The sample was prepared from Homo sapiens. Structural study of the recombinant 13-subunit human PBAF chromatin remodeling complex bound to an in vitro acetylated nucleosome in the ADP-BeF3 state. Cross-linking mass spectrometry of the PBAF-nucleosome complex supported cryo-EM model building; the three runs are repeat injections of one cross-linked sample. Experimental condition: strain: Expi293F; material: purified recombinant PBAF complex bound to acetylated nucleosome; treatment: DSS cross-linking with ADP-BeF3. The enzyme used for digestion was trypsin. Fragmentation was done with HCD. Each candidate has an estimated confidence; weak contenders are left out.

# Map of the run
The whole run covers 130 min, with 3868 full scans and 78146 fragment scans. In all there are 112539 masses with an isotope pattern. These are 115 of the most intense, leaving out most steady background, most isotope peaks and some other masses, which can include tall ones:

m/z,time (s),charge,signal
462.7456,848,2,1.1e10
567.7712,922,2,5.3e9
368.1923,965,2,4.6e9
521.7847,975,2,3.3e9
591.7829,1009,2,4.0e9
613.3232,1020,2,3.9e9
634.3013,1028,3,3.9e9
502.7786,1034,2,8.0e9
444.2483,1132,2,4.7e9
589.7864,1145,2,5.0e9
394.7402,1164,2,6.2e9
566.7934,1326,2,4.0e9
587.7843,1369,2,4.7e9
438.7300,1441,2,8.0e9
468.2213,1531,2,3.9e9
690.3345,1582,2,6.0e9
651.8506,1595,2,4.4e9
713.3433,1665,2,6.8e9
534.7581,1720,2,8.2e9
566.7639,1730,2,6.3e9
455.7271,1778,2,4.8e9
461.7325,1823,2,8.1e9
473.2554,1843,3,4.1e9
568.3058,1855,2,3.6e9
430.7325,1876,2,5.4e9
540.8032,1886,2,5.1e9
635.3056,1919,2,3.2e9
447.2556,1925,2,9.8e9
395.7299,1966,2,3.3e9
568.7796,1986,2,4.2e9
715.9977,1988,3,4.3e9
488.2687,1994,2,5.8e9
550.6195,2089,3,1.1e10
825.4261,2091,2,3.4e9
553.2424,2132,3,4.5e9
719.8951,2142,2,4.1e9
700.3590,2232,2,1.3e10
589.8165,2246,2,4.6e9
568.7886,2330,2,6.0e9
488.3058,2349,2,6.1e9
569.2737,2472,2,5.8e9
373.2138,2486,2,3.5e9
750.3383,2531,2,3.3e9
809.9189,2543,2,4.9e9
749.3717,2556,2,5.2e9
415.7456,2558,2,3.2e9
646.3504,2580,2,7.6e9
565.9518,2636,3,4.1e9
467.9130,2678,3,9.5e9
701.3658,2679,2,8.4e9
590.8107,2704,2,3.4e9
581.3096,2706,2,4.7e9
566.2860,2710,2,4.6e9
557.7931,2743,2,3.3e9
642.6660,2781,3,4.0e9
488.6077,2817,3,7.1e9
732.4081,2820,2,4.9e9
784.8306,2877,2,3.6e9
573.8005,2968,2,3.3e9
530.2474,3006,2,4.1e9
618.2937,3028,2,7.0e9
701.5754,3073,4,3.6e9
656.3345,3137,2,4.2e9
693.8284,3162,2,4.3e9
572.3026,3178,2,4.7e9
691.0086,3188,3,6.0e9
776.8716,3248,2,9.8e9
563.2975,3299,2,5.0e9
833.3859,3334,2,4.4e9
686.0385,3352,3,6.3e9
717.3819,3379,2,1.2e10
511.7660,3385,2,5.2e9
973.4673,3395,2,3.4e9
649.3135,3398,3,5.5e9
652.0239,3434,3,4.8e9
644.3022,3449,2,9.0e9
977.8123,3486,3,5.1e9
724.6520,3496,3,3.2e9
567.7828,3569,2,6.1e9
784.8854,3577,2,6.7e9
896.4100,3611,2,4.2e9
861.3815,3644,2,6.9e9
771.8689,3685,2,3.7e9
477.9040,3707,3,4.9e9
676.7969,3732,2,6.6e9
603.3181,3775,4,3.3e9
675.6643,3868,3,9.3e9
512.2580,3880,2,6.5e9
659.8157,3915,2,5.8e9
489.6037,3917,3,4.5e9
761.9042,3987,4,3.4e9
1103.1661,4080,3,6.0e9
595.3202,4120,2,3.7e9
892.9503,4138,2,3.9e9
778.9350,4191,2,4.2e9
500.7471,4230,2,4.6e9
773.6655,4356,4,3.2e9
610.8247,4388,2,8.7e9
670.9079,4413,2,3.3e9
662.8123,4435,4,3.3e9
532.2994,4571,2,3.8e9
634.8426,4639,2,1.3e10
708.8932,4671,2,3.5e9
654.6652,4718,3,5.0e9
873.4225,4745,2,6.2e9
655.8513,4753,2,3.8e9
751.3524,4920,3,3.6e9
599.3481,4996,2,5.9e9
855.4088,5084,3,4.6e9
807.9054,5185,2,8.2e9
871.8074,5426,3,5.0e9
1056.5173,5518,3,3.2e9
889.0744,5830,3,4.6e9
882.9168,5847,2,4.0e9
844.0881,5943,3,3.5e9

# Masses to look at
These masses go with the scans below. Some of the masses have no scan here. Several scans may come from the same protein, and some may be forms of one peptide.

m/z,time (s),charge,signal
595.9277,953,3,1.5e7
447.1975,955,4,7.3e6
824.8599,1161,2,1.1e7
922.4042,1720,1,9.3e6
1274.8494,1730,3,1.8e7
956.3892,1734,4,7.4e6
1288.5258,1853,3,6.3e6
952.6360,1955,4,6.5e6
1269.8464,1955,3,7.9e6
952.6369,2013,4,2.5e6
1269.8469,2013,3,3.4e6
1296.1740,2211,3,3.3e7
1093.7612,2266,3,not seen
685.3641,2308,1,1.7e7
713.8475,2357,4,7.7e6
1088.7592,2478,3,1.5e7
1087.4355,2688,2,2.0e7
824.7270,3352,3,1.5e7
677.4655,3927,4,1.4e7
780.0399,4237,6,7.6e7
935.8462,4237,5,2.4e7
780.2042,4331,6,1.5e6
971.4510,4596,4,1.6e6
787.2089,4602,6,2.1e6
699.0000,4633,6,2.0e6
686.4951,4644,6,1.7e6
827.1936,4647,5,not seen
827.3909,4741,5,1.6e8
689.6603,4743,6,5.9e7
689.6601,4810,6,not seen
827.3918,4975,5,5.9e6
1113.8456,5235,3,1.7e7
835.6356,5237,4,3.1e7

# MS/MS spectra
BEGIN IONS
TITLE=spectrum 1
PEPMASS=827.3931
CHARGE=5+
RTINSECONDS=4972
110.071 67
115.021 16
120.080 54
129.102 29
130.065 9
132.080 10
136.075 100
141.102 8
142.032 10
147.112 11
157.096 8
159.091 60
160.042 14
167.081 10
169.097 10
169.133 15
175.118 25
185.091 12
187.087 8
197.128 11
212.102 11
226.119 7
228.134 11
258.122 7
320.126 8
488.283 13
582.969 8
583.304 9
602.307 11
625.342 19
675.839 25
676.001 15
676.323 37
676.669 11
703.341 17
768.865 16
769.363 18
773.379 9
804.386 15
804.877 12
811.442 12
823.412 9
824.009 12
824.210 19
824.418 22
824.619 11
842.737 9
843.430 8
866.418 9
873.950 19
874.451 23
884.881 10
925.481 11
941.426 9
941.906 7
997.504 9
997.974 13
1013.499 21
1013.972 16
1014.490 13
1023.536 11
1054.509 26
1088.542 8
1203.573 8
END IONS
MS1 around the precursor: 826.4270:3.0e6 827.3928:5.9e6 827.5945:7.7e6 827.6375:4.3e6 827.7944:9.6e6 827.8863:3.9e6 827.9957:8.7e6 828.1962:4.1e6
Fragment matches: imm(Y) 136.075; imm(H) 110.071; imm(W) 159.091; imm(F) 120.080; b18^2 1054.509; y1 175.118; y5 625.342; y12^2 13C 769.363; b18^3 703.341; y12^2 768.865; y13^2 804.386; b17^2 997.974; y4 488.283; int(PS) 185.091; y7 811.442; b2 212.102; y8 925.481; int(PS-18) 167.081; b15^2 884.881; b16^2 941.426; b22^3 842.737; b23^3 866.418; int(PS-28) 157.096; y10 1203.573; y9 1088.542; int(AW) 258.122
Possible identities: {"NPDLHEDN[Deamidated]VTEQTHHIIIPSYAAWFDYNSVHAIER": "55%", "N[Deamidated]PDLHEDNVTEQTHHIIIPSYAAWFDYNSVHAIER": "15%", "NPDLHEDNVTEQ[Deamidated]THHIIIPSYAAWFDYNSVHAIER": "10%"}

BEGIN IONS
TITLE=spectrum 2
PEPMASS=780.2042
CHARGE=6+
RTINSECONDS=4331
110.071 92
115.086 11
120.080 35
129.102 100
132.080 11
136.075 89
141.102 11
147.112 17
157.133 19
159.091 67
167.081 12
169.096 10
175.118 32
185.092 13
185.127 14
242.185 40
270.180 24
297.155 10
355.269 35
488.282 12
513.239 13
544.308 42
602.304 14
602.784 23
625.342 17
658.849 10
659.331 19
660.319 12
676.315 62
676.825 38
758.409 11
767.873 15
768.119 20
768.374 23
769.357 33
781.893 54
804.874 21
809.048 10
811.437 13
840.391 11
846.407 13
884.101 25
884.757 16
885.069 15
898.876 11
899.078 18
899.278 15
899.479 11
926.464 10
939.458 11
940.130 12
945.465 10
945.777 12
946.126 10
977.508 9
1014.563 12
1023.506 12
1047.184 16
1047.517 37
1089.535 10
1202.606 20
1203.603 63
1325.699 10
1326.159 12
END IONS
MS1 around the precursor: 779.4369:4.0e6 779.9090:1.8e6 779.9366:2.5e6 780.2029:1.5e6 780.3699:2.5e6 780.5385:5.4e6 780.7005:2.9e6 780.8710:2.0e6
Fragment matches: imm(H) 110.071; imm(Y) 136.075; imm(W) 159.091; y11^2 676.315; b28^3 13C 1047.517; imm(F) 120.080; y12^2 769.357; y1 175.118; b23^3 884.101; y10^2 602.784; y13^2 804.874; int(AI-28) 157.133; y5 625.342; b28^3 1047.184; int(AI) 185.127; int(PS) 185.092; y7 811.437; y12^3 513.239; b22^3 846.407; int(PS-18) 167.081; y4 488.282; b27^3 1023.506; y14^2 840.391; y8 926.464; y9 1089.535; b25^3 945.465
Possible identities: {"GEQTKNPDLHEDNVTEQTHHIIIPSYAAWFDYN[Deamidated]SVHAIER": "90%"}

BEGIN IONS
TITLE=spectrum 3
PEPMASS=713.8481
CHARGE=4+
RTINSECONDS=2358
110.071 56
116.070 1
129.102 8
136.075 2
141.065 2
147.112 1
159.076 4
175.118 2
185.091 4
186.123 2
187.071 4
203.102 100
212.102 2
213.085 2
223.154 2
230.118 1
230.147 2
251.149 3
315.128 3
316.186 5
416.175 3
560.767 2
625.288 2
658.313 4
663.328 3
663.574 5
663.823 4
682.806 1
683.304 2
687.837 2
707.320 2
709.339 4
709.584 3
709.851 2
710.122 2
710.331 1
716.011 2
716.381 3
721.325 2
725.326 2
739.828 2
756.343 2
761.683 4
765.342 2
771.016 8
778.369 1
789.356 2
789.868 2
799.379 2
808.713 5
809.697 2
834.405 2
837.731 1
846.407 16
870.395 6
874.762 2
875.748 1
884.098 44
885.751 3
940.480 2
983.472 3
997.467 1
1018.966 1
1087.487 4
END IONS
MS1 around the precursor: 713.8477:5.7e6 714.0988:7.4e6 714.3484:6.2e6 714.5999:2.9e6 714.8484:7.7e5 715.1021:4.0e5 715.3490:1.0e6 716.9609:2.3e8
Fragment matches: y2 203.102; imm(H) 110.071; b23^3 884.098; b22^3 846.407; b20^3 771.016; b8 870.395; y3 316.186; b21^3 808.713; precursor-18^4 709.339; b2 187.071; b6 658.313; b19^2 1087.487; y2-18 185.091; a2 159.076; precursor-17^4 709.584; int(LH) 251.149; b4 416.175; b9 983.472; b3 315.128; b13^2 739.828; int(LH-28) 223.154; int(NP) 212.102; b14^2 789.356; int(TK) 230.147; int(PD) 213.085; b19^3 725.326; b11^2 625.288; b10^2 560.767; b12^2 13C 683.304; b12^2 682.806; b18^2 1018.966
Possible identities: {"GEQTKNPDLHEDNVTEQTHHIIIPS": "99%"}

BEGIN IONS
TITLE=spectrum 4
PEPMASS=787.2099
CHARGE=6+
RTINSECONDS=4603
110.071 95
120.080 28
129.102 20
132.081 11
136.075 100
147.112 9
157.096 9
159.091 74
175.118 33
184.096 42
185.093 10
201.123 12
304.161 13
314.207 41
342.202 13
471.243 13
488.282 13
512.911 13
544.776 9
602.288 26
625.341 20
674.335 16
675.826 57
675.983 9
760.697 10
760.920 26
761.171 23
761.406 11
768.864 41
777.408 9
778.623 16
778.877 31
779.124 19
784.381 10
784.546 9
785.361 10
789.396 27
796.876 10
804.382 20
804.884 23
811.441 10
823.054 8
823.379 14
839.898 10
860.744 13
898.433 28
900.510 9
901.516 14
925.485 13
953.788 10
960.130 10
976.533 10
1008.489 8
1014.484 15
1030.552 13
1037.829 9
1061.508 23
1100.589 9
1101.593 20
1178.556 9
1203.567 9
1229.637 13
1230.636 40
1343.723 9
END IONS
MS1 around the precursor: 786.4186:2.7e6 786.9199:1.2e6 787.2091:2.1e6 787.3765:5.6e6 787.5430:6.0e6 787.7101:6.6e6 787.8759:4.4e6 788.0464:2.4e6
Fragment matches: imm(Y) 136.075; imm(H) 110.071; imm(W) 159.091; y11^2 675.826; y12^2 768.864; y1 175.118; b23^3 898.433; imm(F) 120.080; y10^2 602.288; b28^3 1061.508; y13^2 13C 804.884; y13^2 804.382; y5 625.341; y2 304.161; b22^3 860.744; y8 925.485; y12^3 512.911; y4 488.282; int(VT) 201.123; int(PS) 185.093; y7 811.441; y14^2 839.898; int(PS-28) 157.096; b27^3 1037.829; y9^2 544.776; y10 1203.567; y17^3 675.983
Possible identities: {"[Carbamyl]-GEQTKNPDLHEDNVTEQTHHIIIPSYAAWFDYNSVHAIER": "25%", "GEQTK[Carbamyl]NPDLHEDNVTEQTHHIIIPSYAAWFDYNSVHAIER": "10%"}

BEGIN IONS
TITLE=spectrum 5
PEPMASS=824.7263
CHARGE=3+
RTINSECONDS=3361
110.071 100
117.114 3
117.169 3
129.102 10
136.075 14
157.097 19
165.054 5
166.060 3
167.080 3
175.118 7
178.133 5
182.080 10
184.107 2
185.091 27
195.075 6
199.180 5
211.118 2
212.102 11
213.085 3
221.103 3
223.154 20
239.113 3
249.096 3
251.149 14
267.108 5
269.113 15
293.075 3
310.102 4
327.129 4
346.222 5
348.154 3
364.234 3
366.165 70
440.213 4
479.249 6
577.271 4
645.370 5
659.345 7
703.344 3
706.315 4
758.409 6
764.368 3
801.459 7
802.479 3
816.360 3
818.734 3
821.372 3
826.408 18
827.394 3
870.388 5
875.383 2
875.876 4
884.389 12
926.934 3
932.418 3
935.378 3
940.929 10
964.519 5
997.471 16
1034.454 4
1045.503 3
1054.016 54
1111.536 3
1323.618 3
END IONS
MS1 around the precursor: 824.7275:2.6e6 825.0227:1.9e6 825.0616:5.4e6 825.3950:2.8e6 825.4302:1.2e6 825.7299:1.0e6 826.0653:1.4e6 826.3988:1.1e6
Fragment matches: imm(H) 110.071; y3 366.165; b18^2 1054.016; int(PS) 185.091; int(LH-28) 223.154; int(PS-28) 157.097; b17^2 997.471; y2 269.113; int(LH) 251.149; imm(Y) 136.075; b15^2 884.389; b2 212.102; b16^2 940.929; y1 182.080; y4 479.249; b2-17 195.075; int(HE) 267.108; b9 1034.454; b3-17 310.102; b15-17^2 875.876; b4 440.213; b3 327.129; b5 577.271; b6 706.315; int(HII) 364.234; precursor-18^3 818.734; b18-17^2 1045.503; y3-18 348.154; int(PS-18) 167.080; b16-17^2 932.418; int(PD) 213.085; int(TH-18) 221.103; b8 935.378; int(TH) 239.113; int(HE-18) 249.096; b15-18^2 875.383; int(TH-28) 211.118; a2 184.107
Possible identities: {"NPDLHEDNVTEQTHHIIIPSY": "99%"}

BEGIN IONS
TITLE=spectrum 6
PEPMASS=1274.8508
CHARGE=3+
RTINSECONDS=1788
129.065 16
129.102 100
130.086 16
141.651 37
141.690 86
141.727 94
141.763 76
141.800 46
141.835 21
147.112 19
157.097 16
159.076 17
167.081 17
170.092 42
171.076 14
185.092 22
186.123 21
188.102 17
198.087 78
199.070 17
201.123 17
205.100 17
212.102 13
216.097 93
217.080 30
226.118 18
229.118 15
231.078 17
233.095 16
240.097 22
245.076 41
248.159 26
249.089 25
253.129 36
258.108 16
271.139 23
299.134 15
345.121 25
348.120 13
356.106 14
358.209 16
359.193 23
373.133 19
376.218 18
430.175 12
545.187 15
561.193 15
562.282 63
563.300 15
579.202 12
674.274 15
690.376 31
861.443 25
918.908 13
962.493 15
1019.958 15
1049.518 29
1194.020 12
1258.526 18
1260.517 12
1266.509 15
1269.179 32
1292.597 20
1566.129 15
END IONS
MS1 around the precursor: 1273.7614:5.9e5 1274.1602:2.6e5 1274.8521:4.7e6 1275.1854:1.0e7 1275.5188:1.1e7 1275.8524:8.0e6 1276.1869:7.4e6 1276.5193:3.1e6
Fragment matches: y1-18 129.102; b3 216.097; b3-18 198.087; y5 562.282; precursor-17^3 1269.179; y6 690.376; y10 1049.518; y2 248.159; y8 861.443; b4-18 345.121; y3-17 359.193; y12 1292.597; y1 147.112; int(DEQ) 373.133; y3 376.218; a3 188.102; y3-18 358.209; y1-17 130.086; y19^2 1019.958; b6-18 561.193; y9 962.493; y28^2 1566.129; b4-64 299.134; b7-18 674.274; y17^2 918.908; int(ESM) 348.120; b6 579.202
Possible identities: {"GGTM[Oxidation]TDLDEQEDESMETTGKDEDENSTGNKGEQTK": "90%"}

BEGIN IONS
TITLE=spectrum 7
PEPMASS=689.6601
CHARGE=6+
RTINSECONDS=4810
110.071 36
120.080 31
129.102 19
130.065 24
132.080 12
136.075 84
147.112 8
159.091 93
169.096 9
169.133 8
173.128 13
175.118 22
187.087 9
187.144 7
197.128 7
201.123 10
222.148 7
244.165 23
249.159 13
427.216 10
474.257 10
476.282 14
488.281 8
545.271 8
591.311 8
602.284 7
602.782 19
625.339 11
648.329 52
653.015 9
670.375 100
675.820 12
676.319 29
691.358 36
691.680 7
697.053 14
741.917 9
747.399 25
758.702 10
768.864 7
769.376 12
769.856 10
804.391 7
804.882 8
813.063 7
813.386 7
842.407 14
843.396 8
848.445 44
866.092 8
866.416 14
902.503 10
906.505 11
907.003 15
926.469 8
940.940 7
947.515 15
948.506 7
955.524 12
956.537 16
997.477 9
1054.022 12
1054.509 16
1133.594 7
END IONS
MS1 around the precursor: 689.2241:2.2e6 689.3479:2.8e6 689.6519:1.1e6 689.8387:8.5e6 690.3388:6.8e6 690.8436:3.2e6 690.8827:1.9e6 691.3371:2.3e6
Relative to scan 2, this peptide measures about 543.26 Da lighter. The peaks in common include that scan's y1, y4, y5, y8, y10^2, y11^2 and y13^2. Shifted by that mass, divided by the ion's charge: that scan's b27^3 to 842.407 (b22^3 here), b28^3 to 866.092 (b23^3 here).
Fragment matches: imm(W) 159.091; imm(Y) 136.075; imm(H) 110.071; imm(F) 120.080; y11^2 676.319; y1 175.118; y10^2 602.782; b22^3 842.407; b18^2 1054.022; y5 625.339; b17^2 997.477; y8 926.469; y9^2 545.271; y4 488.281; b23^3 866.092; y13^2 804.882; b16^2 940.940
Possible identities: {"NPDLHEDNVTEQTHHIIIPSYAAWFDYN[Deamidated]SVHAIER": "80%"}

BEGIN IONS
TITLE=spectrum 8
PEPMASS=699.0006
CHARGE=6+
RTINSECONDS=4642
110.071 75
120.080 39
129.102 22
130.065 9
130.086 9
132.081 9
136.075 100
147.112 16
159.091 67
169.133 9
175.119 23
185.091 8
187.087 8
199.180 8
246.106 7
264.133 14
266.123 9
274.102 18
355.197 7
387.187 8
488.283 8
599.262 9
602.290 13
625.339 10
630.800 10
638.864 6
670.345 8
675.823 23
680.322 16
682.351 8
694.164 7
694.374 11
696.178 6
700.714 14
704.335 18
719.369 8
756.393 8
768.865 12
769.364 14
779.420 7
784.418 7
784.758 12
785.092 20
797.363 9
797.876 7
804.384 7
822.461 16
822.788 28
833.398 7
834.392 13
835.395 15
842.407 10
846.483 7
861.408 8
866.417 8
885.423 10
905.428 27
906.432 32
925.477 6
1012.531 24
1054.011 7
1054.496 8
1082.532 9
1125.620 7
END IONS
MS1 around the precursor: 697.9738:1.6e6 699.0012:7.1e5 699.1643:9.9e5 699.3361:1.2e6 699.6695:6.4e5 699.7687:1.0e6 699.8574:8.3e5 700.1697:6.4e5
Fragment matches: imm(Y) 136.075; imm(H) 110.071; imm(W) 159.091; imm(F) 120.080; y11^2 675.823; y1 175.119; y12^2 13C 769.364; y10^2 602.290; y12^2 768.865; y5 625.339; b18^2 1082.532; y4 488.283; b22^3 861.408; int(PS) 185.091; y13^2 804.384; y8 925.477
Possible identities: {"[Carbamidomethyl]-NPDLHEDNVTEQTHHIIIPSYAAWFDYNSVHAIER": "10%", "NPDLH[Carbamidomethyl]EDNVTEQTHHIIIPSYAAWFDYNSVHAIER": "10%", "NPDLHEDNVTEQTH[Carbamidomethyl]HIIIPSYAAWFDYNSVHAIER": "5%", "NPDLHEDNVTEQTHH[Carbamidomethyl]IIIPSYAAWFDYNSVHAIER": "5%"}

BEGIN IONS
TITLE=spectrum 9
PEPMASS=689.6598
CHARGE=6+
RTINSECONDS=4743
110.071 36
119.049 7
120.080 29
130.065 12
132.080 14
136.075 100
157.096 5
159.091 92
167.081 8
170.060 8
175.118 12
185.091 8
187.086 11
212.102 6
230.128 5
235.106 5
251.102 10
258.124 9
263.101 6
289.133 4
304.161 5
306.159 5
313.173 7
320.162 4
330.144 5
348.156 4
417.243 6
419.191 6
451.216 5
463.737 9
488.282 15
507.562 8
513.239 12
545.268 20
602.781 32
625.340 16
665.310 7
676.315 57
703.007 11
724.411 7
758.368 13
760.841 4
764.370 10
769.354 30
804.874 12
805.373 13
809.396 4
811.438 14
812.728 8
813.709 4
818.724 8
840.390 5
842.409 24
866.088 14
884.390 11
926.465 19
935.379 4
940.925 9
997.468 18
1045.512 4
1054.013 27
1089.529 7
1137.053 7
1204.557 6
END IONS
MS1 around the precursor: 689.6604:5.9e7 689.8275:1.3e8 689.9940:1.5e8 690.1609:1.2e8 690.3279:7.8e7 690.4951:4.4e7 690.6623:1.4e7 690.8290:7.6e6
Compared with scan 2, this peptide measures about 543.27 Da lighter. Shared peaks include scan 2's y8, y9, y10^2, y11^2, y12^2, y12^3, y13^2 and y14^2. Shifted by that mass, divided by the ion's charge: that scan's b22^3 to 665.310 (b17^3 here), b23^3 to 703.007 (b18^3 here), b25^3 to 764.370 (b20^3 here), b27^3 to 842.409 (b22^3 here), b28^3 to 866.088 (b23^3 here).
Fragment matches: imm(Y) 136.075; imm(W) 159.091; y11^2 676.315; imm(H) 110.071; y10^2 602.781; y12^2 769.354; imm(F) 120.080; b18^2 1054.013; b22^3 842.409; y9^2 545.268; y8 926.465; b17^2 997.468; y5 625.340; y4 488.282; y7 811.438; b23^3 866.088; y13^2 13C 805.373; y12^3 513.239; y1 175.118; y13^2 804.874; b18^3 703.007; b15^2 884.390; int(SY) 251.102; b20^3 764.370; b16^2 940.925; y8^2 463.737; int(AW) 258.124; int(PS-18) 167.081; int(PS) 185.091; b21^3 818.724; y5^2 313.173; y6 724.411; b17^3 665.310; b20-18^2 1137.053; y9 1089.529; y10 1204.557; b2 212.102; int(PSYA) 419.191; y3 417.243; int(FD) 263.101; int(YA) 235.106; y11^3 451.216; int(AW-28) 230.128; int(PS-28) 157.096; y14^2 840.390; int(PSY-18) 330.144; y2 304.161; y12-17^2 760.841; b8 935.379; int(PSY) 348.156
Possible identities: {"NPDLHEDNVTEQTHHIIIPSYAAWFDYN[Deamidated]SVHAIER": "99%"}

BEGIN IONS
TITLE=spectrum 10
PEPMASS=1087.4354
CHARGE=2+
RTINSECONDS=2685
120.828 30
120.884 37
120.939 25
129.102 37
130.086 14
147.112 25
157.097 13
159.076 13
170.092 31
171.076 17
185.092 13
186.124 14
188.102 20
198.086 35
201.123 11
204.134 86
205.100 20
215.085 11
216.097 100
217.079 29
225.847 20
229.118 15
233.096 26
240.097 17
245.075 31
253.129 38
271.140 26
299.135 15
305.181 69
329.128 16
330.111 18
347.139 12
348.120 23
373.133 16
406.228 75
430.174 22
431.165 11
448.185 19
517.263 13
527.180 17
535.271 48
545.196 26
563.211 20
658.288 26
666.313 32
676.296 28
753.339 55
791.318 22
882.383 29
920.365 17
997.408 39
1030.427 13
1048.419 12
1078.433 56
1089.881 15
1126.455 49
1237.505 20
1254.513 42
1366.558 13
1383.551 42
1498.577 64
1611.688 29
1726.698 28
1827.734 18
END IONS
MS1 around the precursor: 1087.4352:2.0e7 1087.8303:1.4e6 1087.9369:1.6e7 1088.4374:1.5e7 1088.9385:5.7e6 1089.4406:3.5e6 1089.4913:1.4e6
Fragment matches: b3 216.097; y2 204.134; y4 406.228; y3 305.181; y13 1498.577; precursor-18^2 1078.433; y7 753.339; y10 1126.455; y5 535.271; y12 1383.551; y11 1254.513; y9 997.408; y1-18 129.102; b3-18 198.086; y6 666.313; int(DE) 245.075; y8 882.383; int(TD) 217.079; b7 676.296; y15 1726.698; int(TM) 233.096; b6-18 545.196; b7-18 658.288; y1 147.112; int(MTD) 348.120; b5-18 430.174; b8 791.318; int(TM-28) 205.100; a3 188.102; b6 563.211; b5 448.185; int(MTD-18) 330.111; y16 1827.734; b9 920.365; int(DEQ) 373.133; b4-18 329.128; int(DL) 229.118; y2-18 186.124; y1-17 130.086; y5-18 517.263; y18^2 1030.427; int(GT) 159.076; b4 347.139; b10 1048.419; int(TM-18) 215.085; int(DL-28) 201.123
Possible identities: {"GGTMTDLDEQEDESMETTGK": "99%"}

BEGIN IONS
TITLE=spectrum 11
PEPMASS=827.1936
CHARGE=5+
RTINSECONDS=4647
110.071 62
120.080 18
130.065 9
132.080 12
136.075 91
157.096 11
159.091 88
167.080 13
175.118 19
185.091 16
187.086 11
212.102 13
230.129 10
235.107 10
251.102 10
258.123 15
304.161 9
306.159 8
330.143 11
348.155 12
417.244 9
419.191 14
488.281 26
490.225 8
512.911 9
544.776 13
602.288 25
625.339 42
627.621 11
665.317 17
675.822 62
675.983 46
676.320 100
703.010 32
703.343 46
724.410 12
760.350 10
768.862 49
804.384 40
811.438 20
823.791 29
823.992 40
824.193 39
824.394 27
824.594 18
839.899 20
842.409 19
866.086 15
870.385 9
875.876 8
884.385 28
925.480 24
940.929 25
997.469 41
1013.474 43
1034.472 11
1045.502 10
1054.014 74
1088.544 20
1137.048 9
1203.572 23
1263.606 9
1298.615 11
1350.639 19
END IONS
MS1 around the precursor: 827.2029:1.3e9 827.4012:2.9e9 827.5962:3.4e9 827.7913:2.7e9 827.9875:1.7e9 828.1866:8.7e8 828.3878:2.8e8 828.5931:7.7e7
Compared with scan 9, this peptide measures about 0.98 Da lighter. The peaks in common include scan 9's b23^3, y1, y2, y3, y4, y5, y6 and y7. Moved by the same mass, divided by the ion's charge: that scan's y8 to 925.480, y9 to 1088.544, y9^2 to 544.776, y10 to 1203.572, y10^2 to 602.288.
Fragment matches: y17^3 13C 676.320; imm(Y) 136.075; imm(W) 159.091; b18^2 1054.014; imm(H) 110.071; y11^2 675.822; y12^2 768.862; y17^3 675.983; b18^3 13C 703.343; y17^2 1013.474; y5 625.339; b17^2 997.469; precursor-17^5 13C 823.992; y13^2 804.384; precursor-17^5 13C2 824.193; b18^3 703.010; precursor-17^5 823.791; b15^2 884.385; precursor-17^5 13C3 824.394; y4 488.281; b16^2 940.929; y10^2 602.288; y8 925.480; y10 1203.572; y7 811.438; y14^2 839.899; y9 1088.544; b22^3 842.409; y11 1350.639; y1 175.118; imm(F) 120.080; b17^3 665.317; int(PS) 185.091; b23^3 866.086; int(AW) 258.123; int(PSYA) 419.191; int(PS-18) 167.080; y9^2 544.776; b2 212.102; int(PSY) 348.155; y6 724.410; b23^2 1298.615; int(PS-28) 157.096; b16^3 627.621; int(PSY-18) 330.143; y12-17^2 760.350; int(SY) 251.102; b18-17^2 1045.502; int(AW-28) 230.129; int(YA) 235.107; y12^3 512.911; b20-18^2 1137.048; y3 417.244; y2 304.161; b15-17^2 875.876; int(PSYAA) 490.225
Possible identities: {"NPDLHEDNVTEQTHHIIIPSYAAWFDYNSVHAIER": "99%"}

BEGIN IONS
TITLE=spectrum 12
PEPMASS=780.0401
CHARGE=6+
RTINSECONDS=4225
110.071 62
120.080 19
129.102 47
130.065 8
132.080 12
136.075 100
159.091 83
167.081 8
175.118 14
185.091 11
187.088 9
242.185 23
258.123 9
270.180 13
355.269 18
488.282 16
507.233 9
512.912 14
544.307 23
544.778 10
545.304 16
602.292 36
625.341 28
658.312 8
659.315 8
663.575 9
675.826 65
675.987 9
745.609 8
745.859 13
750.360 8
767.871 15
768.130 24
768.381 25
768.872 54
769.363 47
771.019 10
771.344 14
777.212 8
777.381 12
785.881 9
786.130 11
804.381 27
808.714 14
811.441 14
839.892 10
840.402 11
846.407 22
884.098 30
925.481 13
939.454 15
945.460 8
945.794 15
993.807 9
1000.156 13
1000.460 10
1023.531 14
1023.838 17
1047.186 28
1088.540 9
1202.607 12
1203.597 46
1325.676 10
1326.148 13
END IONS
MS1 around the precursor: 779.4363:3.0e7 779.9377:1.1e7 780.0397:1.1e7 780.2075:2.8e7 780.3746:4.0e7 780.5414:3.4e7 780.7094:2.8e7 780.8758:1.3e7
Relative to scan 2, this peptide measures about 0.98 Da lighter. Recurring here: that scan's b22^3, b23^3, b25^3, b28^3, y1, y4, y5 and y7. Moved by the same mass, divided by the ion's charge: scan 2's y8 to 925.481, y9 to 1088.540, y10^2 to 602.292, y11^2 to 675.826, y12^2 to 768.872.
Fragment matches: imm(Y) 136.075; imm(W) 159.091; y11^2 675.826; imm(H) 110.071; y12^2 768.872; y10 1203.597; y10^2 602.292; b23^3 884.098; y5 625.341; b28^3 1047.186; y13^2 804.381; b22^3 846.407; imm(F) 120.080; y4 488.282; b25^3 13C 945.794; y1 175.118; y12^3 512.912; y7 811.441; b21^3 808.714; y8 925.481; precursor-17^6 13C 777.381; int(PS) 185.091; b15^2 839.892; b20^3 771.019; y9^2 544.778; y9 1088.540; int(AW) 258.123; y17^3 675.987; b25^3 945.460; precursor-17^6 777.212; b6 658.312; int(PS-18) 167.081
Possible identities: {"GEQTKNPDLHEDNVTEQTHHIIIPSYAAWFDYNSVHAIER": "90%"}

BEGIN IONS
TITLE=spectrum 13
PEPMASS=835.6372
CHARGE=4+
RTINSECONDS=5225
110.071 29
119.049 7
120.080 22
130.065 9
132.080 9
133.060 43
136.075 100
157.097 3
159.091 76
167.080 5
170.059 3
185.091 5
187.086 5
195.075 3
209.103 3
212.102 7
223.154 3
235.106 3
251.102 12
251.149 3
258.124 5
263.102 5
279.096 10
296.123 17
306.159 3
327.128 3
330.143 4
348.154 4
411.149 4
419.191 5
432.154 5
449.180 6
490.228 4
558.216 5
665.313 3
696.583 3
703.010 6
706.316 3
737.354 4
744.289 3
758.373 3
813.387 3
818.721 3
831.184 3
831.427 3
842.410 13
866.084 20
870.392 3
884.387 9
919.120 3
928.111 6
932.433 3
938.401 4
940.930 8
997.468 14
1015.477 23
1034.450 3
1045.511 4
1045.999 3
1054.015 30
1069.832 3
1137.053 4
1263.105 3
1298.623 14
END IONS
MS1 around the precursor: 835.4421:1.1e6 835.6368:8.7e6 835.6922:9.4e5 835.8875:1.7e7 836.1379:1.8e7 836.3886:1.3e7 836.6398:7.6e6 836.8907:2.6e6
Against scan 11, this peptide measures about 792.41 Da lighter. Shared peaks include scan 11's b16^2, b17^2, b17^3, b18^2, b18^3, b22^3, b23^2 and b23^3. Shifted by that mass: scan 11's y9 to 296.123 (y2 here), y10 to 411.149 (y3 here), y11 to 558.216 (y4 here).
Fragment matches: imm(Y) 136.075; imm(W) 159.091; y1 133.060; b18^2 1054.015; imm(H) 110.071; b26^3 1015.477; imm(F) 120.080; b23^3 866.084; y2 296.123; b17^2 997.468; b23^2 1298.623; b22^3 842.410; int(SY) 251.102; y2-17 279.096; b15^2 884.387; b16^2 940.930; b2 212.102; int(WFD) 449.180; b24^3 928.111; b18^3 703.010; y4 558.216; int(PSYA) 419.191; int(PS) 185.091; int(FD) 263.102; int(PS-18) 167.080; int(AW) 258.124; b20-18^2 1137.053; int(PSYAA) 490.228; int(PSY) 348.154; b18-17^2 1045.511; int(PSY-18) 330.143; y3 411.149; int(LH) 251.149; b2-17 195.075; int(YA) 235.106; b27^3 1069.832; y5 744.289; b17^3 665.313; int(LH-28) 223.154; b22^2 1263.105; int(PS-28) 157.097; b9 1034.450; b6 706.316; b21^3 818.721; b3 327.128
Possible identities: {"NPDLHEDNVTEQTHHIIIPSYAAWFDYN": "99%"}

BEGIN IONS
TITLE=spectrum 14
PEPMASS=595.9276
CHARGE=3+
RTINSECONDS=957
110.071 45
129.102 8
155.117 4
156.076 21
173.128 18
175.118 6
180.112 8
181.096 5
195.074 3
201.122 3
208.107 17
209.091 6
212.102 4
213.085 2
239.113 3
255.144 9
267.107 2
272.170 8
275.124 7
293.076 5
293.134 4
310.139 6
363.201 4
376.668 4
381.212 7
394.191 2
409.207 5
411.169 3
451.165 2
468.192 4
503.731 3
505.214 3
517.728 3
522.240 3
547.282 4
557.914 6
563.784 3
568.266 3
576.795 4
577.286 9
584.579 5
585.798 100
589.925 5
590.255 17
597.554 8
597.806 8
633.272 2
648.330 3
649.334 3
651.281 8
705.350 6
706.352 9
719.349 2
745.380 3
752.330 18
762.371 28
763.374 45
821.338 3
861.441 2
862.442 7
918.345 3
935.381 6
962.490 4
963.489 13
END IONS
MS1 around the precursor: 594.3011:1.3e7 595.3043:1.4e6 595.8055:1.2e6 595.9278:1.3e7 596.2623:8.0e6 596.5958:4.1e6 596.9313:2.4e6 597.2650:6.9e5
Fragment matches: imm(H) 110.071; y1 156.076; y6 752.330; precursor-17^3 590.255; y5 651.281; y2-18 275.124; y14^3 557.914; b8 935.381; precursor-18^3 589.925; b8^2 468.192; b2 212.102; y2 293.134; y6^2 376.668; y4 522.240; b9^2 517.728; b2-17 195.074; b7 821.338; y4-17 505.214; b7^2 411.169; y5-18 633.272
Possible identities: {"NPDLHEDNVTEQTHH": "99%"}

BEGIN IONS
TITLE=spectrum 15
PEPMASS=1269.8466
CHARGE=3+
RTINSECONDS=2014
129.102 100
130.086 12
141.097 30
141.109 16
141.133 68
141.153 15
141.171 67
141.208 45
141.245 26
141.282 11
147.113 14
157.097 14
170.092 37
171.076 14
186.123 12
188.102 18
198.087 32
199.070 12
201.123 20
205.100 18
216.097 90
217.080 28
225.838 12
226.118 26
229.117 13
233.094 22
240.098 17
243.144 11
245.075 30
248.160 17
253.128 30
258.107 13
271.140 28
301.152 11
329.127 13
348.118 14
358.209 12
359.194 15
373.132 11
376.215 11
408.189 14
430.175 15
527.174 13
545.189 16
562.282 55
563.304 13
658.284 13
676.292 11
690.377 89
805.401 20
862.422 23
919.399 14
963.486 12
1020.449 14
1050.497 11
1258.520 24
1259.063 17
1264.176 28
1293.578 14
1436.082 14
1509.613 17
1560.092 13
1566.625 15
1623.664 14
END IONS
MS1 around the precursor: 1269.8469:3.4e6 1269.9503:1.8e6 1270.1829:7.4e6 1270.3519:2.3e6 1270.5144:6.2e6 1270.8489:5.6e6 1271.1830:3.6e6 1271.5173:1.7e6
Compared with scan 6, this peptide measures about 15.01 Da lighter. Shared peaks include scan 6's b3, y1, y2, y3, y5 and y6.
Fragment matches: y1-18 129.102; b3 216.097; y6 690.377; y5 562.282; b3-18 198.087; int(DE) 245.075; int(TD) 217.080; precursor-17^3 1264.176; y23^2 1258.520; y8 862.422; int(TM) 233.094; int(DL-28) 201.123; y7 805.401; int(TM-28) 205.100; a3 188.102; int(EQ-18) 240.098; y2 248.160; y28^2 1566.625; b5-18 430.175; y3-17 359.194; y12 1293.578; y1 147.113; int(MTD) 348.118; y17^2 919.399; y26-17^2 1436.082; y19^2 1020.449; b4-18 329.127; int(DL) 229.117; int(EQ) 258.107; b7-18 658.284; int(GK) 186.123; y9 963.486; int(TD-18) 199.070; y3-18 358.209; y1-17 130.086; y3 376.215; y10 1050.497; int(DEQ) 373.132; b7 676.292
Possible identities: {"GGTMTDLDEQEDESMETTGKDEDENSTGN[Deamidated]KGEQTK": "90%"}

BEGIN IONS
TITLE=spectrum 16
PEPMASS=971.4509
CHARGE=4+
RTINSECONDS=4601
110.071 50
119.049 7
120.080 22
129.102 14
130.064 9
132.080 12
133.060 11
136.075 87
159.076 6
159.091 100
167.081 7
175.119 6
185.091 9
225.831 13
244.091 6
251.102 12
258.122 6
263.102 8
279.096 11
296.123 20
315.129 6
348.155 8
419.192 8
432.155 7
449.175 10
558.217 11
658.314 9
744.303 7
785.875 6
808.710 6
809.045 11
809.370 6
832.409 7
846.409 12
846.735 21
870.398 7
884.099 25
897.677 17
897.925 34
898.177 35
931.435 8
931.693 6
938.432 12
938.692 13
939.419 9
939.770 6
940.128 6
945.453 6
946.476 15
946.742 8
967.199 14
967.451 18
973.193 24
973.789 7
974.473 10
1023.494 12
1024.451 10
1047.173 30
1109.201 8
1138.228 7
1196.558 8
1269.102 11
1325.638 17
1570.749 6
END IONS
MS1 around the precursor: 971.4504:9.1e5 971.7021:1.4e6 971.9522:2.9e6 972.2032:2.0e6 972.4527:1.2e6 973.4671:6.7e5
Relative to scan 13, this peptide measures about 543.25 Da heavier. The peaks in common include scan 13's y1, y2, y4 and y5. Shifted by that mass, divided by the ion's charge: scan 13's b3 to 870.398 (b8 here), b17^2 to 1269.102 (b22^2 here), b17^3 to 846.409 (b22^3 here), b18^2 to 1325.638 (b23^2 here), b18^3 to 884.099 (b23^3 here).
Fragment matches: imm(W) 159.091; imm(Y) 136.075; imm(H) 110.071; b28^3 1047.173; b23^3 884.099; imm(F) 120.080; y2 296.123; y24^3 967.451; b23^2 1325.638; precursor-17^4 967.199; int(SY) 251.102; b22^3 846.409; b27^3 1023.494; b21^3 13C 809.045; y1 133.060; y4 558.217; b22^2 1269.102; y2-17 279.096; y16^2 974.473; int(PS) 185.091; b6 658.314; b29^3 1109.201; b31^3 1196.558; int(PSYA) 419.192; int(PSY) 348.155; int(FD) 263.102; int(PS-18) 167.081; b8 870.398; y5 744.303; b3 315.129; b21^3 808.710; b25^3 945.453; a2 159.076; int(AW) 258.122
Possible identities: {"GEQTKNPDLHEDNVTEQTHHIIIPSYAAWFDYN": "90%"}

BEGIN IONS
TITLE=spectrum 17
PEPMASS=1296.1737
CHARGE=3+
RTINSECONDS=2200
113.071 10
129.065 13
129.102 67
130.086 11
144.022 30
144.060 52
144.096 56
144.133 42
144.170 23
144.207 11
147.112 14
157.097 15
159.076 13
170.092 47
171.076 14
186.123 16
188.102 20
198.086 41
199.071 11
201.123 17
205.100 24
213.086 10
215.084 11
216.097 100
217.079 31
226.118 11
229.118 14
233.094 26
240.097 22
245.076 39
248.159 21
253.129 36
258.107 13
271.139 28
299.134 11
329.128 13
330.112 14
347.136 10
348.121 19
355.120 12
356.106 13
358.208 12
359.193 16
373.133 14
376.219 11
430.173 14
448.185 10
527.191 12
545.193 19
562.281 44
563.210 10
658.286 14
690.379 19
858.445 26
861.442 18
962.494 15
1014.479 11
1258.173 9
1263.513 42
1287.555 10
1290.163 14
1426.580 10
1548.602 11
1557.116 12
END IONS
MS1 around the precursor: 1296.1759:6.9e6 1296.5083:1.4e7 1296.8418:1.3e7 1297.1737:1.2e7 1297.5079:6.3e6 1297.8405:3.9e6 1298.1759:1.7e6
Against scan 6, the neutral mass is about 63.97 Da heavier. The peaks in common include that scan's b3, y1, y2, y3, y5, y6, y8 and y9.
Fragment matches: b3 216.097; y1-18 129.102; y5 562.281; precursor-98^3 1263.513; b3-18 198.086; y2 248.159; a3 188.102; b6-18 545.193; int(MTD) 348.121; y6 690.379; y8 861.442; y3-17 359.193; y9 962.494; int(MTD-18) 330.112; b7-18 658.286; precursor-18^3 1290.163; int(DEQ) 373.133; b5-18 430.173; y1 147.112; b4-18 329.128; y3-18 358.208; y28-98^2 1557.116; y3 376.219; y27^2 1548.602; y1-17 130.086; b6 563.210; b5 448.185; b4 347.136
Possible identities: {"GGTMTDLDEQEDESMETTGKDEDENS[Phospho]TGNKGEQTK": "55%", "GGTMTDLDEQEDES[Phospho]METTGKDEDENSTGNKGEQTK": "15%"}

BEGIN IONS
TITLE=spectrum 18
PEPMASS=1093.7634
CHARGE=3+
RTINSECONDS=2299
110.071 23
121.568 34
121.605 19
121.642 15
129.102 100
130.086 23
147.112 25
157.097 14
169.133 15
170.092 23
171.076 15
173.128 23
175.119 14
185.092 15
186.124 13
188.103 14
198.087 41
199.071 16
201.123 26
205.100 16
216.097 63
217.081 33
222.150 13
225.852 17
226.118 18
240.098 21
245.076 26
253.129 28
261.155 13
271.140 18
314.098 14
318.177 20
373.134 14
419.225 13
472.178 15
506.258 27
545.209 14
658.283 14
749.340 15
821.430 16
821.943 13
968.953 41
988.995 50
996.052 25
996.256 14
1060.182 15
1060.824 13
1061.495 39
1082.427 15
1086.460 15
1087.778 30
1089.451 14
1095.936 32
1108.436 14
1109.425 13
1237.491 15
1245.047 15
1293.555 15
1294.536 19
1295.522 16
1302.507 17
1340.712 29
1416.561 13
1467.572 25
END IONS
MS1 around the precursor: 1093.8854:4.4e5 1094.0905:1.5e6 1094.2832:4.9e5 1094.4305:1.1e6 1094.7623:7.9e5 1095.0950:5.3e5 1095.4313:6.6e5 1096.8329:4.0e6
Relative to scan 6, the neutral mass is about 543.26 Da lighter. Recurring here: that scan's b3 and y1. Moved by the same mass: scan 6's y8 to 318.177 (y3 here), y9 to 419.225 (y4 here), y10 to 506.258 (y5 here), y12 to 749.340 (y7 here).
Fragment matches: y1-18 129.102; b3 216.097; b3-18 198.087; y5 506.258; y1 147.112; y1-17 130.086; y3 318.177; y23^2 1302.507; y7 749.340; y12 1293.555; int(DEQ) 373.134; y10 1108.436; b7-18 658.283; a3 188.103; y2 261.155; y25^2 1416.561; y4 419.225
Possible identities: {"GGTMTDLDEQEDESM[Oxidation]ETTGKDEDENSTGNK": "90%"}

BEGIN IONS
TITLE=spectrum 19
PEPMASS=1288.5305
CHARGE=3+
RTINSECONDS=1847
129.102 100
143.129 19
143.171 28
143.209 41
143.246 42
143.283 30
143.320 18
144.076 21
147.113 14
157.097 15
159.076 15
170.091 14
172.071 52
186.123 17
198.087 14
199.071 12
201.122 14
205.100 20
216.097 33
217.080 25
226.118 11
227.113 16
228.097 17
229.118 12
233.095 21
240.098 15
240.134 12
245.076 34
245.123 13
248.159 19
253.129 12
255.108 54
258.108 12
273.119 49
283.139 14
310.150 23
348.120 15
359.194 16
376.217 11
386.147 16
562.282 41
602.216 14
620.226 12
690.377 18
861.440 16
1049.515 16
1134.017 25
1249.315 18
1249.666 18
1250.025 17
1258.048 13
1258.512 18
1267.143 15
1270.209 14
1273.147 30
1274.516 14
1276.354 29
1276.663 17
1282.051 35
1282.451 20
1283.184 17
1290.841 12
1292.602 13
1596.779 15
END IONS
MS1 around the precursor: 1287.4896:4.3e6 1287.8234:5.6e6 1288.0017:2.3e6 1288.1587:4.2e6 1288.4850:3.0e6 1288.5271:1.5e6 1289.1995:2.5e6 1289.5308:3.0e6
Fragment matches: y1-18 129.102; b3-18 255.108; b2 172.071; b3 273.119; y5 562.282; a2 144.076; y2 248.159; y6 690.377; y3-17 359.194; b4-18 386.147; y8 861.440; y10 1049.515; int(MTD) 348.120; b6-18 602.216; y1 147.113; a3 245.123; y12 1292.602; y23^2 1258.048; b6 620.226; y3 376.217
Possible identities: {"[Carbamidomethyl]-GGTMTDLDEQEDESMETTGKDEDENSTGNKGEQTK": "25%", "GGTM[Carbamidomethyl]TDLDEQEDESMETTGKDEDENSTGNKGEQTK": "5%"}

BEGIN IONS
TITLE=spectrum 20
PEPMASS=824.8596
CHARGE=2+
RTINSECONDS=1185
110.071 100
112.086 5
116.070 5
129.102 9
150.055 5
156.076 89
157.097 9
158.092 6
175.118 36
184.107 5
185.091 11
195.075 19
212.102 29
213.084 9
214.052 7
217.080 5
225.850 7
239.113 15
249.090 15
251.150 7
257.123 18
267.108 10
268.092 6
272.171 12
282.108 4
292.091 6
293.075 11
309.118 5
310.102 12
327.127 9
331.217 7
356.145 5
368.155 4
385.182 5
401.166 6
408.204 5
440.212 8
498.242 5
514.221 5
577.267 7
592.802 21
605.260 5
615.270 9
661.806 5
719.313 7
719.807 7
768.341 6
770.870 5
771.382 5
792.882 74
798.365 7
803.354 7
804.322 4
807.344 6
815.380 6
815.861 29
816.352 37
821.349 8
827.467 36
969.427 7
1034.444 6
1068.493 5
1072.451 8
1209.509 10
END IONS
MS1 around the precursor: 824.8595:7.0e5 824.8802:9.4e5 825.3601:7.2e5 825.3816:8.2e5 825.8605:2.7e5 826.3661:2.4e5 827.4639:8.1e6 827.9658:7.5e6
Compared with scan 14, this peptide measures about 137.06 Da lighter. Recurring here: that scan's b2, b7 and y1. Shifted by that mass: that scan's y4 to 385.182 (y3 here), y5 to 514.221 (y4 here), y6 to 615.270 (y5 here).
Fragment matches: imm(H) 110.071; y1 156.076; precursor-17^2 816.352; b2 212.102; precursor-18^2 815.861; b2-17 195.075; y2 257.123; y2-18 239.113; b3-17 310.102; int(PD-28) 185.091; y10 1209.509; int(HE) 267.108; b3 327.127; y5 615.270; int(PD) 213.084; b4 440.212; b7 821.349; y9 1072.451; int(LH) 251.150; b5 577.267; y12^2 719.313; b9 1034.444; a2 184.107; b3-18 309.118; y10^2 605.260; y4 514.221; y11^2 661.806; y3 385.182; b7-17 804.322; y3-17 368.155
Possible identities: {"NPDLHEDNVTEQTH": "99%"}

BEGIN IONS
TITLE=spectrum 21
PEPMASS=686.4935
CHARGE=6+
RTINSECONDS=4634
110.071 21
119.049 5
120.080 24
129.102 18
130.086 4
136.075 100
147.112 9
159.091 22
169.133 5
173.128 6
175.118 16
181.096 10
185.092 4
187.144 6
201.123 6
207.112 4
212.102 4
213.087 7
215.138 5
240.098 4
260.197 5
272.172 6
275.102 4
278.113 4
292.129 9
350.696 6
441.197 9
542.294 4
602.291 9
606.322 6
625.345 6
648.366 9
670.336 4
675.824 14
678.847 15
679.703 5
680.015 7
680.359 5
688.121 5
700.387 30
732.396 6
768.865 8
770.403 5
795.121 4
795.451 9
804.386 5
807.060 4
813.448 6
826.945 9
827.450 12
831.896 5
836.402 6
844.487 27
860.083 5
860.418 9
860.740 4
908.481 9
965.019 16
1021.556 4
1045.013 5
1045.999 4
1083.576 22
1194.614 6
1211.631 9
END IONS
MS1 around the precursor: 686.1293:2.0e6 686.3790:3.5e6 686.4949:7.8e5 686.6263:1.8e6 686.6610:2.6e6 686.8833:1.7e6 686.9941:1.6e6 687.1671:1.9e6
Fragment matches: imm(Y) 136.075; imm(F) 120.080; imm(W) 159.091; imm(H) 110.071; y1 175.118; y11^2 675.824; y10^2 602.291; b23^3 13C 860.418; y12^2 768.865; y5 625.345; b22^3 836.402; b18^2 1045.013; y13^2 804.386; b23^3 860.083; b2 212.102
Possible identities: {"NPD[Dehydrated]LHEDNVTEQTHHIIIPSYAAWFDYNSVHAIER": "10%", "NPDLHED[Dehydrated]NVTEQTHHIIIPSYAAWFDYNSVHAIER": "10%", "NPDLHEDNVT[Dehydrated]EQTHHIIIPSYAAWFDYNSVHAIER": "5%", "NPDLHEDNVTEQT[Dehydrated]HHIIIPSYAAWFDYNSVHAIER": "5%"}

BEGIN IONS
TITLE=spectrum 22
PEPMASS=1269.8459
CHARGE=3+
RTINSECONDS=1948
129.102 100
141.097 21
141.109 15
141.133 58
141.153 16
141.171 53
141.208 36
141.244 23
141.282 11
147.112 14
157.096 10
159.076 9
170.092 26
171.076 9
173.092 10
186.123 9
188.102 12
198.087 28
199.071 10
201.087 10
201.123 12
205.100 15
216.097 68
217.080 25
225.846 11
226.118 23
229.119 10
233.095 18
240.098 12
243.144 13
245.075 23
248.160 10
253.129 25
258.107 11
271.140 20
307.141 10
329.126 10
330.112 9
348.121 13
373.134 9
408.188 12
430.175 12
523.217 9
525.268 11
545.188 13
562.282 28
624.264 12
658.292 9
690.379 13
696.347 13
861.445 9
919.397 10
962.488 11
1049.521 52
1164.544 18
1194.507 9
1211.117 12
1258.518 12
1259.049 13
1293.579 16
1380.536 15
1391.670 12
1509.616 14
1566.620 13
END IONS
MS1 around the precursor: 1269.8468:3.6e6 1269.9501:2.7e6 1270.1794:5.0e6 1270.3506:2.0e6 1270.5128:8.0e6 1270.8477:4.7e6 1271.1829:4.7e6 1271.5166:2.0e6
The same precursor as scan 15. A modification may sit on another residue here, which would move the fragments between the two sites. The peaks in common include scan 15's y1, y2, y5, y6, y12, y17^2, y23^2 and y28^2.
Fragment matches: y1-18 129.102; b3 216.097; y10 1049.521; y5 562.282; b3-18 198.087; y11 1164.544; y12 1293.579; y1 147.112; int(MTD) 348.121; y6 690.379; y28^2 1566.620; a3 188.102; y23^2 1258.518; b5-18 430.175; y9 962.488; y10^2 525.268; y2 248.160; y17^2 919.397; b4-18 329.126; int(DEQ) 373.134; y8 861.445; b7-18 658.292; int(MTD-18) 330.112
Possible identities: {"GGTMTDLDEQEDESMETTGKDEDEN[Deamidated]STGNKGEQTK": "90%"}

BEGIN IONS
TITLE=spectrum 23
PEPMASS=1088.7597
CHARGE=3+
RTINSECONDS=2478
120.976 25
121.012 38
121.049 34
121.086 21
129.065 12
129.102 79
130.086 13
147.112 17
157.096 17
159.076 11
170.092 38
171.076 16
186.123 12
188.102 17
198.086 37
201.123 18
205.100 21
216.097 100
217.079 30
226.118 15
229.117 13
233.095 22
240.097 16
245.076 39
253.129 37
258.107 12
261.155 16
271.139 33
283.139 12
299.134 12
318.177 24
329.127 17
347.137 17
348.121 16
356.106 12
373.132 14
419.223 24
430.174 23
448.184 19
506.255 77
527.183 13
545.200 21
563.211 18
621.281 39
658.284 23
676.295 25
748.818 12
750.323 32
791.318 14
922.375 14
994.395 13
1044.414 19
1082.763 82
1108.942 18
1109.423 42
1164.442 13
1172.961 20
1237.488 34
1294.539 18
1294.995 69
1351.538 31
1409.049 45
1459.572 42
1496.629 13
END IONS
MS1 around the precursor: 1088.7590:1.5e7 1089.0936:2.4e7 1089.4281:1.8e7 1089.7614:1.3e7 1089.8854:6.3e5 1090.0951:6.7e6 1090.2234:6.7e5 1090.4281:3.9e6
Compared with scan 22, the neutral mass is about 543.26 Da lighter. Recurring here: scan 22's b3 and y1. Shifted by that mass, divided by the ion's charge: that scan's y9 to 419.223 (y4 here), y10 to 506.255 (y5 here), y11 to 621.281 (y6 here), y12 to 750.323 (y7 here), y28^2 to 1294.995 (y23^2 here).
Fragment matches: b3 216.097; precursor-18^3 1082.763; y1-18 129.102; y5 506.255; y23^2 1294.995; y25^2 1409.049; y10 1109.423; y26^2 1459.572; y6 621.281; int(DE) 245.076; b3-18 198.086; y22^2 1237.488; y7 750.323; y24^2 1351.538; int(TD) 217.079; b7 676.295; y3 318.177; y4 419.223; b5-18 430.174; b7-18 658.284; int(TM) 233.095; b6-18 545.200; int(TM-28) 205.100; y21^2 1172.961; b5 448.184; y19^2 1044.414; int(DL-28) 201.123; b6 563.211; y12 1294.539; b4 347.137; b4-18 329.127; a3 188.102; y1 147.112; int(MTD) 348.121; y2 261.155; int(EQ-18) 240.097; y17^2 922.375; b8 791.318; int(DEQ) 373.132; int(DL) 229.117; y9 994.395; y14 1496.629; y1-17 130.086; y21-17^2 1164.442; y14^2 748.818; int(GK) 186.123; int(EQ) 258.107; int(GT) 159.076
Possible identities: {"GGTMTDLDEQEDESMETTGKDEDEN[Deamidated]STGNK": "99%"}

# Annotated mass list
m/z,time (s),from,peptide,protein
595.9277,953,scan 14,NPDLHEDNVTEQTHH,SMARCC2
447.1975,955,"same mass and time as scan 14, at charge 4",NPDLHEDNVTEQTHH,SMARCC2
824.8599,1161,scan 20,NPDLHEDNVTEQTH,SMARCC2
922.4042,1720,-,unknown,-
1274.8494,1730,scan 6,GGTM[Oxidation]TDLDEQEDESMETTGKDEDENSTGNKGEQTK,SMARCC2
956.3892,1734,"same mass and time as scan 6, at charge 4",GGTM[Oxidation]TDLDEQEDESMETTGKDEDENSTGNKGEQTK,SMARCC2
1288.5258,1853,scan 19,[Carbamidomethyl]-GGTMTDLDEQEDESMETTGKDEDENSTGNKGEQTK (only a guess),"SMARCC2, if the peptide is right"
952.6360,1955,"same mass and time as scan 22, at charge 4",GGTMTDLDEQEDESMETTGKDEDEN[Deamidated]STGNKGEQTK,SMARCC2
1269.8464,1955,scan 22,GGTMTDLDEQEDESMETTGKDEDEN[Deamidated]STGNKGEQTK,SMARCC2
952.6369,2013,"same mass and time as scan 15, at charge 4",GGTMTDLDEQEDESMETTGKDEDENSTGN[Deamidated]KGEQTK,SMARCC2
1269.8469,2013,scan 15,GGTMTDLDEQEDESMETTGKDEDENSTGN[Deamidated]KGEQTK,SMARCC2
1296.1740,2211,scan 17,GGTMTDLDEQEDESMETTGKDEDENS[Phospho]TGNKGEQTK (uncertain),"SMARCC2, if the peptide is right"
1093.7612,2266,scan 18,GGTMTDLDEQEDESM[Oxidation]ETTGKDEDENSTGNK,SMARCC2
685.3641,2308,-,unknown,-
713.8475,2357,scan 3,GEQTKNPDLHEDNVTEQTHHIIIPS,SMARCC2
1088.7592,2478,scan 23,GGTMTDLDEQEDESMETTGKDEDEN[Deamidated]STGNK,SMARCC2
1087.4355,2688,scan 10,GGTMTDLDEQEDESMETTGK,SMARCC2
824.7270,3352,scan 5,NPDLHEDNVTEQTHHIIIPSY,SMARCC2
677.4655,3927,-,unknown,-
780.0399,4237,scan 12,GEQTKNPDLHEDNVTEQTHHIIIPSYAAWFDYNSVHAIER,SMARCC2
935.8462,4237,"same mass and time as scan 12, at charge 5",GEQTKNPDLHEDNVTEQTHHIIIPSYAAWFDYNSVHAIER,SMARCC2
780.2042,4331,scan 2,GEQTKNPDLHEDNVTEQTHHIIIPSYAAWFDYN[Deamidated]SVHAIER,SMARCC2
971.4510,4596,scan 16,GEQTKNPDLHEDNVTEQTHHIIIPSYAAWFDYN,SMARCC2
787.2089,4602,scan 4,[Carbamyl]-GEQTKNPDLHEDNVTEQTHHIIIPSYAAWFDYNSVHAIER (only a guess),"SMARCC2, if the peptide is right"
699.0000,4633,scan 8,[Carbamidomethyl]-NPDLHEDNVTEQTHHIIIPSYAAWFDYNSVHAIER (only a guess),"SMARCC2, if the peptide is right"
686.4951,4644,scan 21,NPD[Dehydrated]LHEDNVTEQTHHIIIPSYAAWFDYNSVHAIER (only a guess),"SMARCC2, if the peptide is right"
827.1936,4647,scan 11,NPDLHEDNVTEQTHHIIIPSYAAWFDYNSVHAIER,SMARCC2
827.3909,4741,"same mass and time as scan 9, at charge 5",NPDLHEDNVTEQTHHIIIPSYAAWFDYN[Deamidated]SVHAIER,SMARCC2
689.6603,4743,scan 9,NPDLHEDNVTEQTHHIIIPSYAAWFDYN[Deamidated]SVHAIER,SMARCC2
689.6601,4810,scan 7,NPDLHEDNVTEQTHHIIIPSYAAWFDYN[Deamidated]SVHAIER (uncertain),"SMARCC2, if the peptide is right"
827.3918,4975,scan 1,NPDLHEDN[Deamidated]VTEQTHHIIIPSYAAWFDYNSVHAIER (uncertain),"SMARCC2, if the peptide is right"
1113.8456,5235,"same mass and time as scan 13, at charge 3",NPDLHEDNVTEQTHHIIIPSYAAWFDYN,SMARCC2
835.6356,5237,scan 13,NPDLHEDNVTEQTHHIIIPSYAAWFDYN,SMARCC2

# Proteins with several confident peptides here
- Scans 2, 3, 5, 6, 9, 10, 11, 12, 13, 14, 15, 16, 18, 20, 22 and 23: 11 peptides of SWI/SNF complex subunit SMARCC2 (SMARCC2, Q8TAQ2). These scans cover residues 374-443 of its 1214 residues. Scans 1, 4, 7, 8, 17, 19 and 21 may belong here too.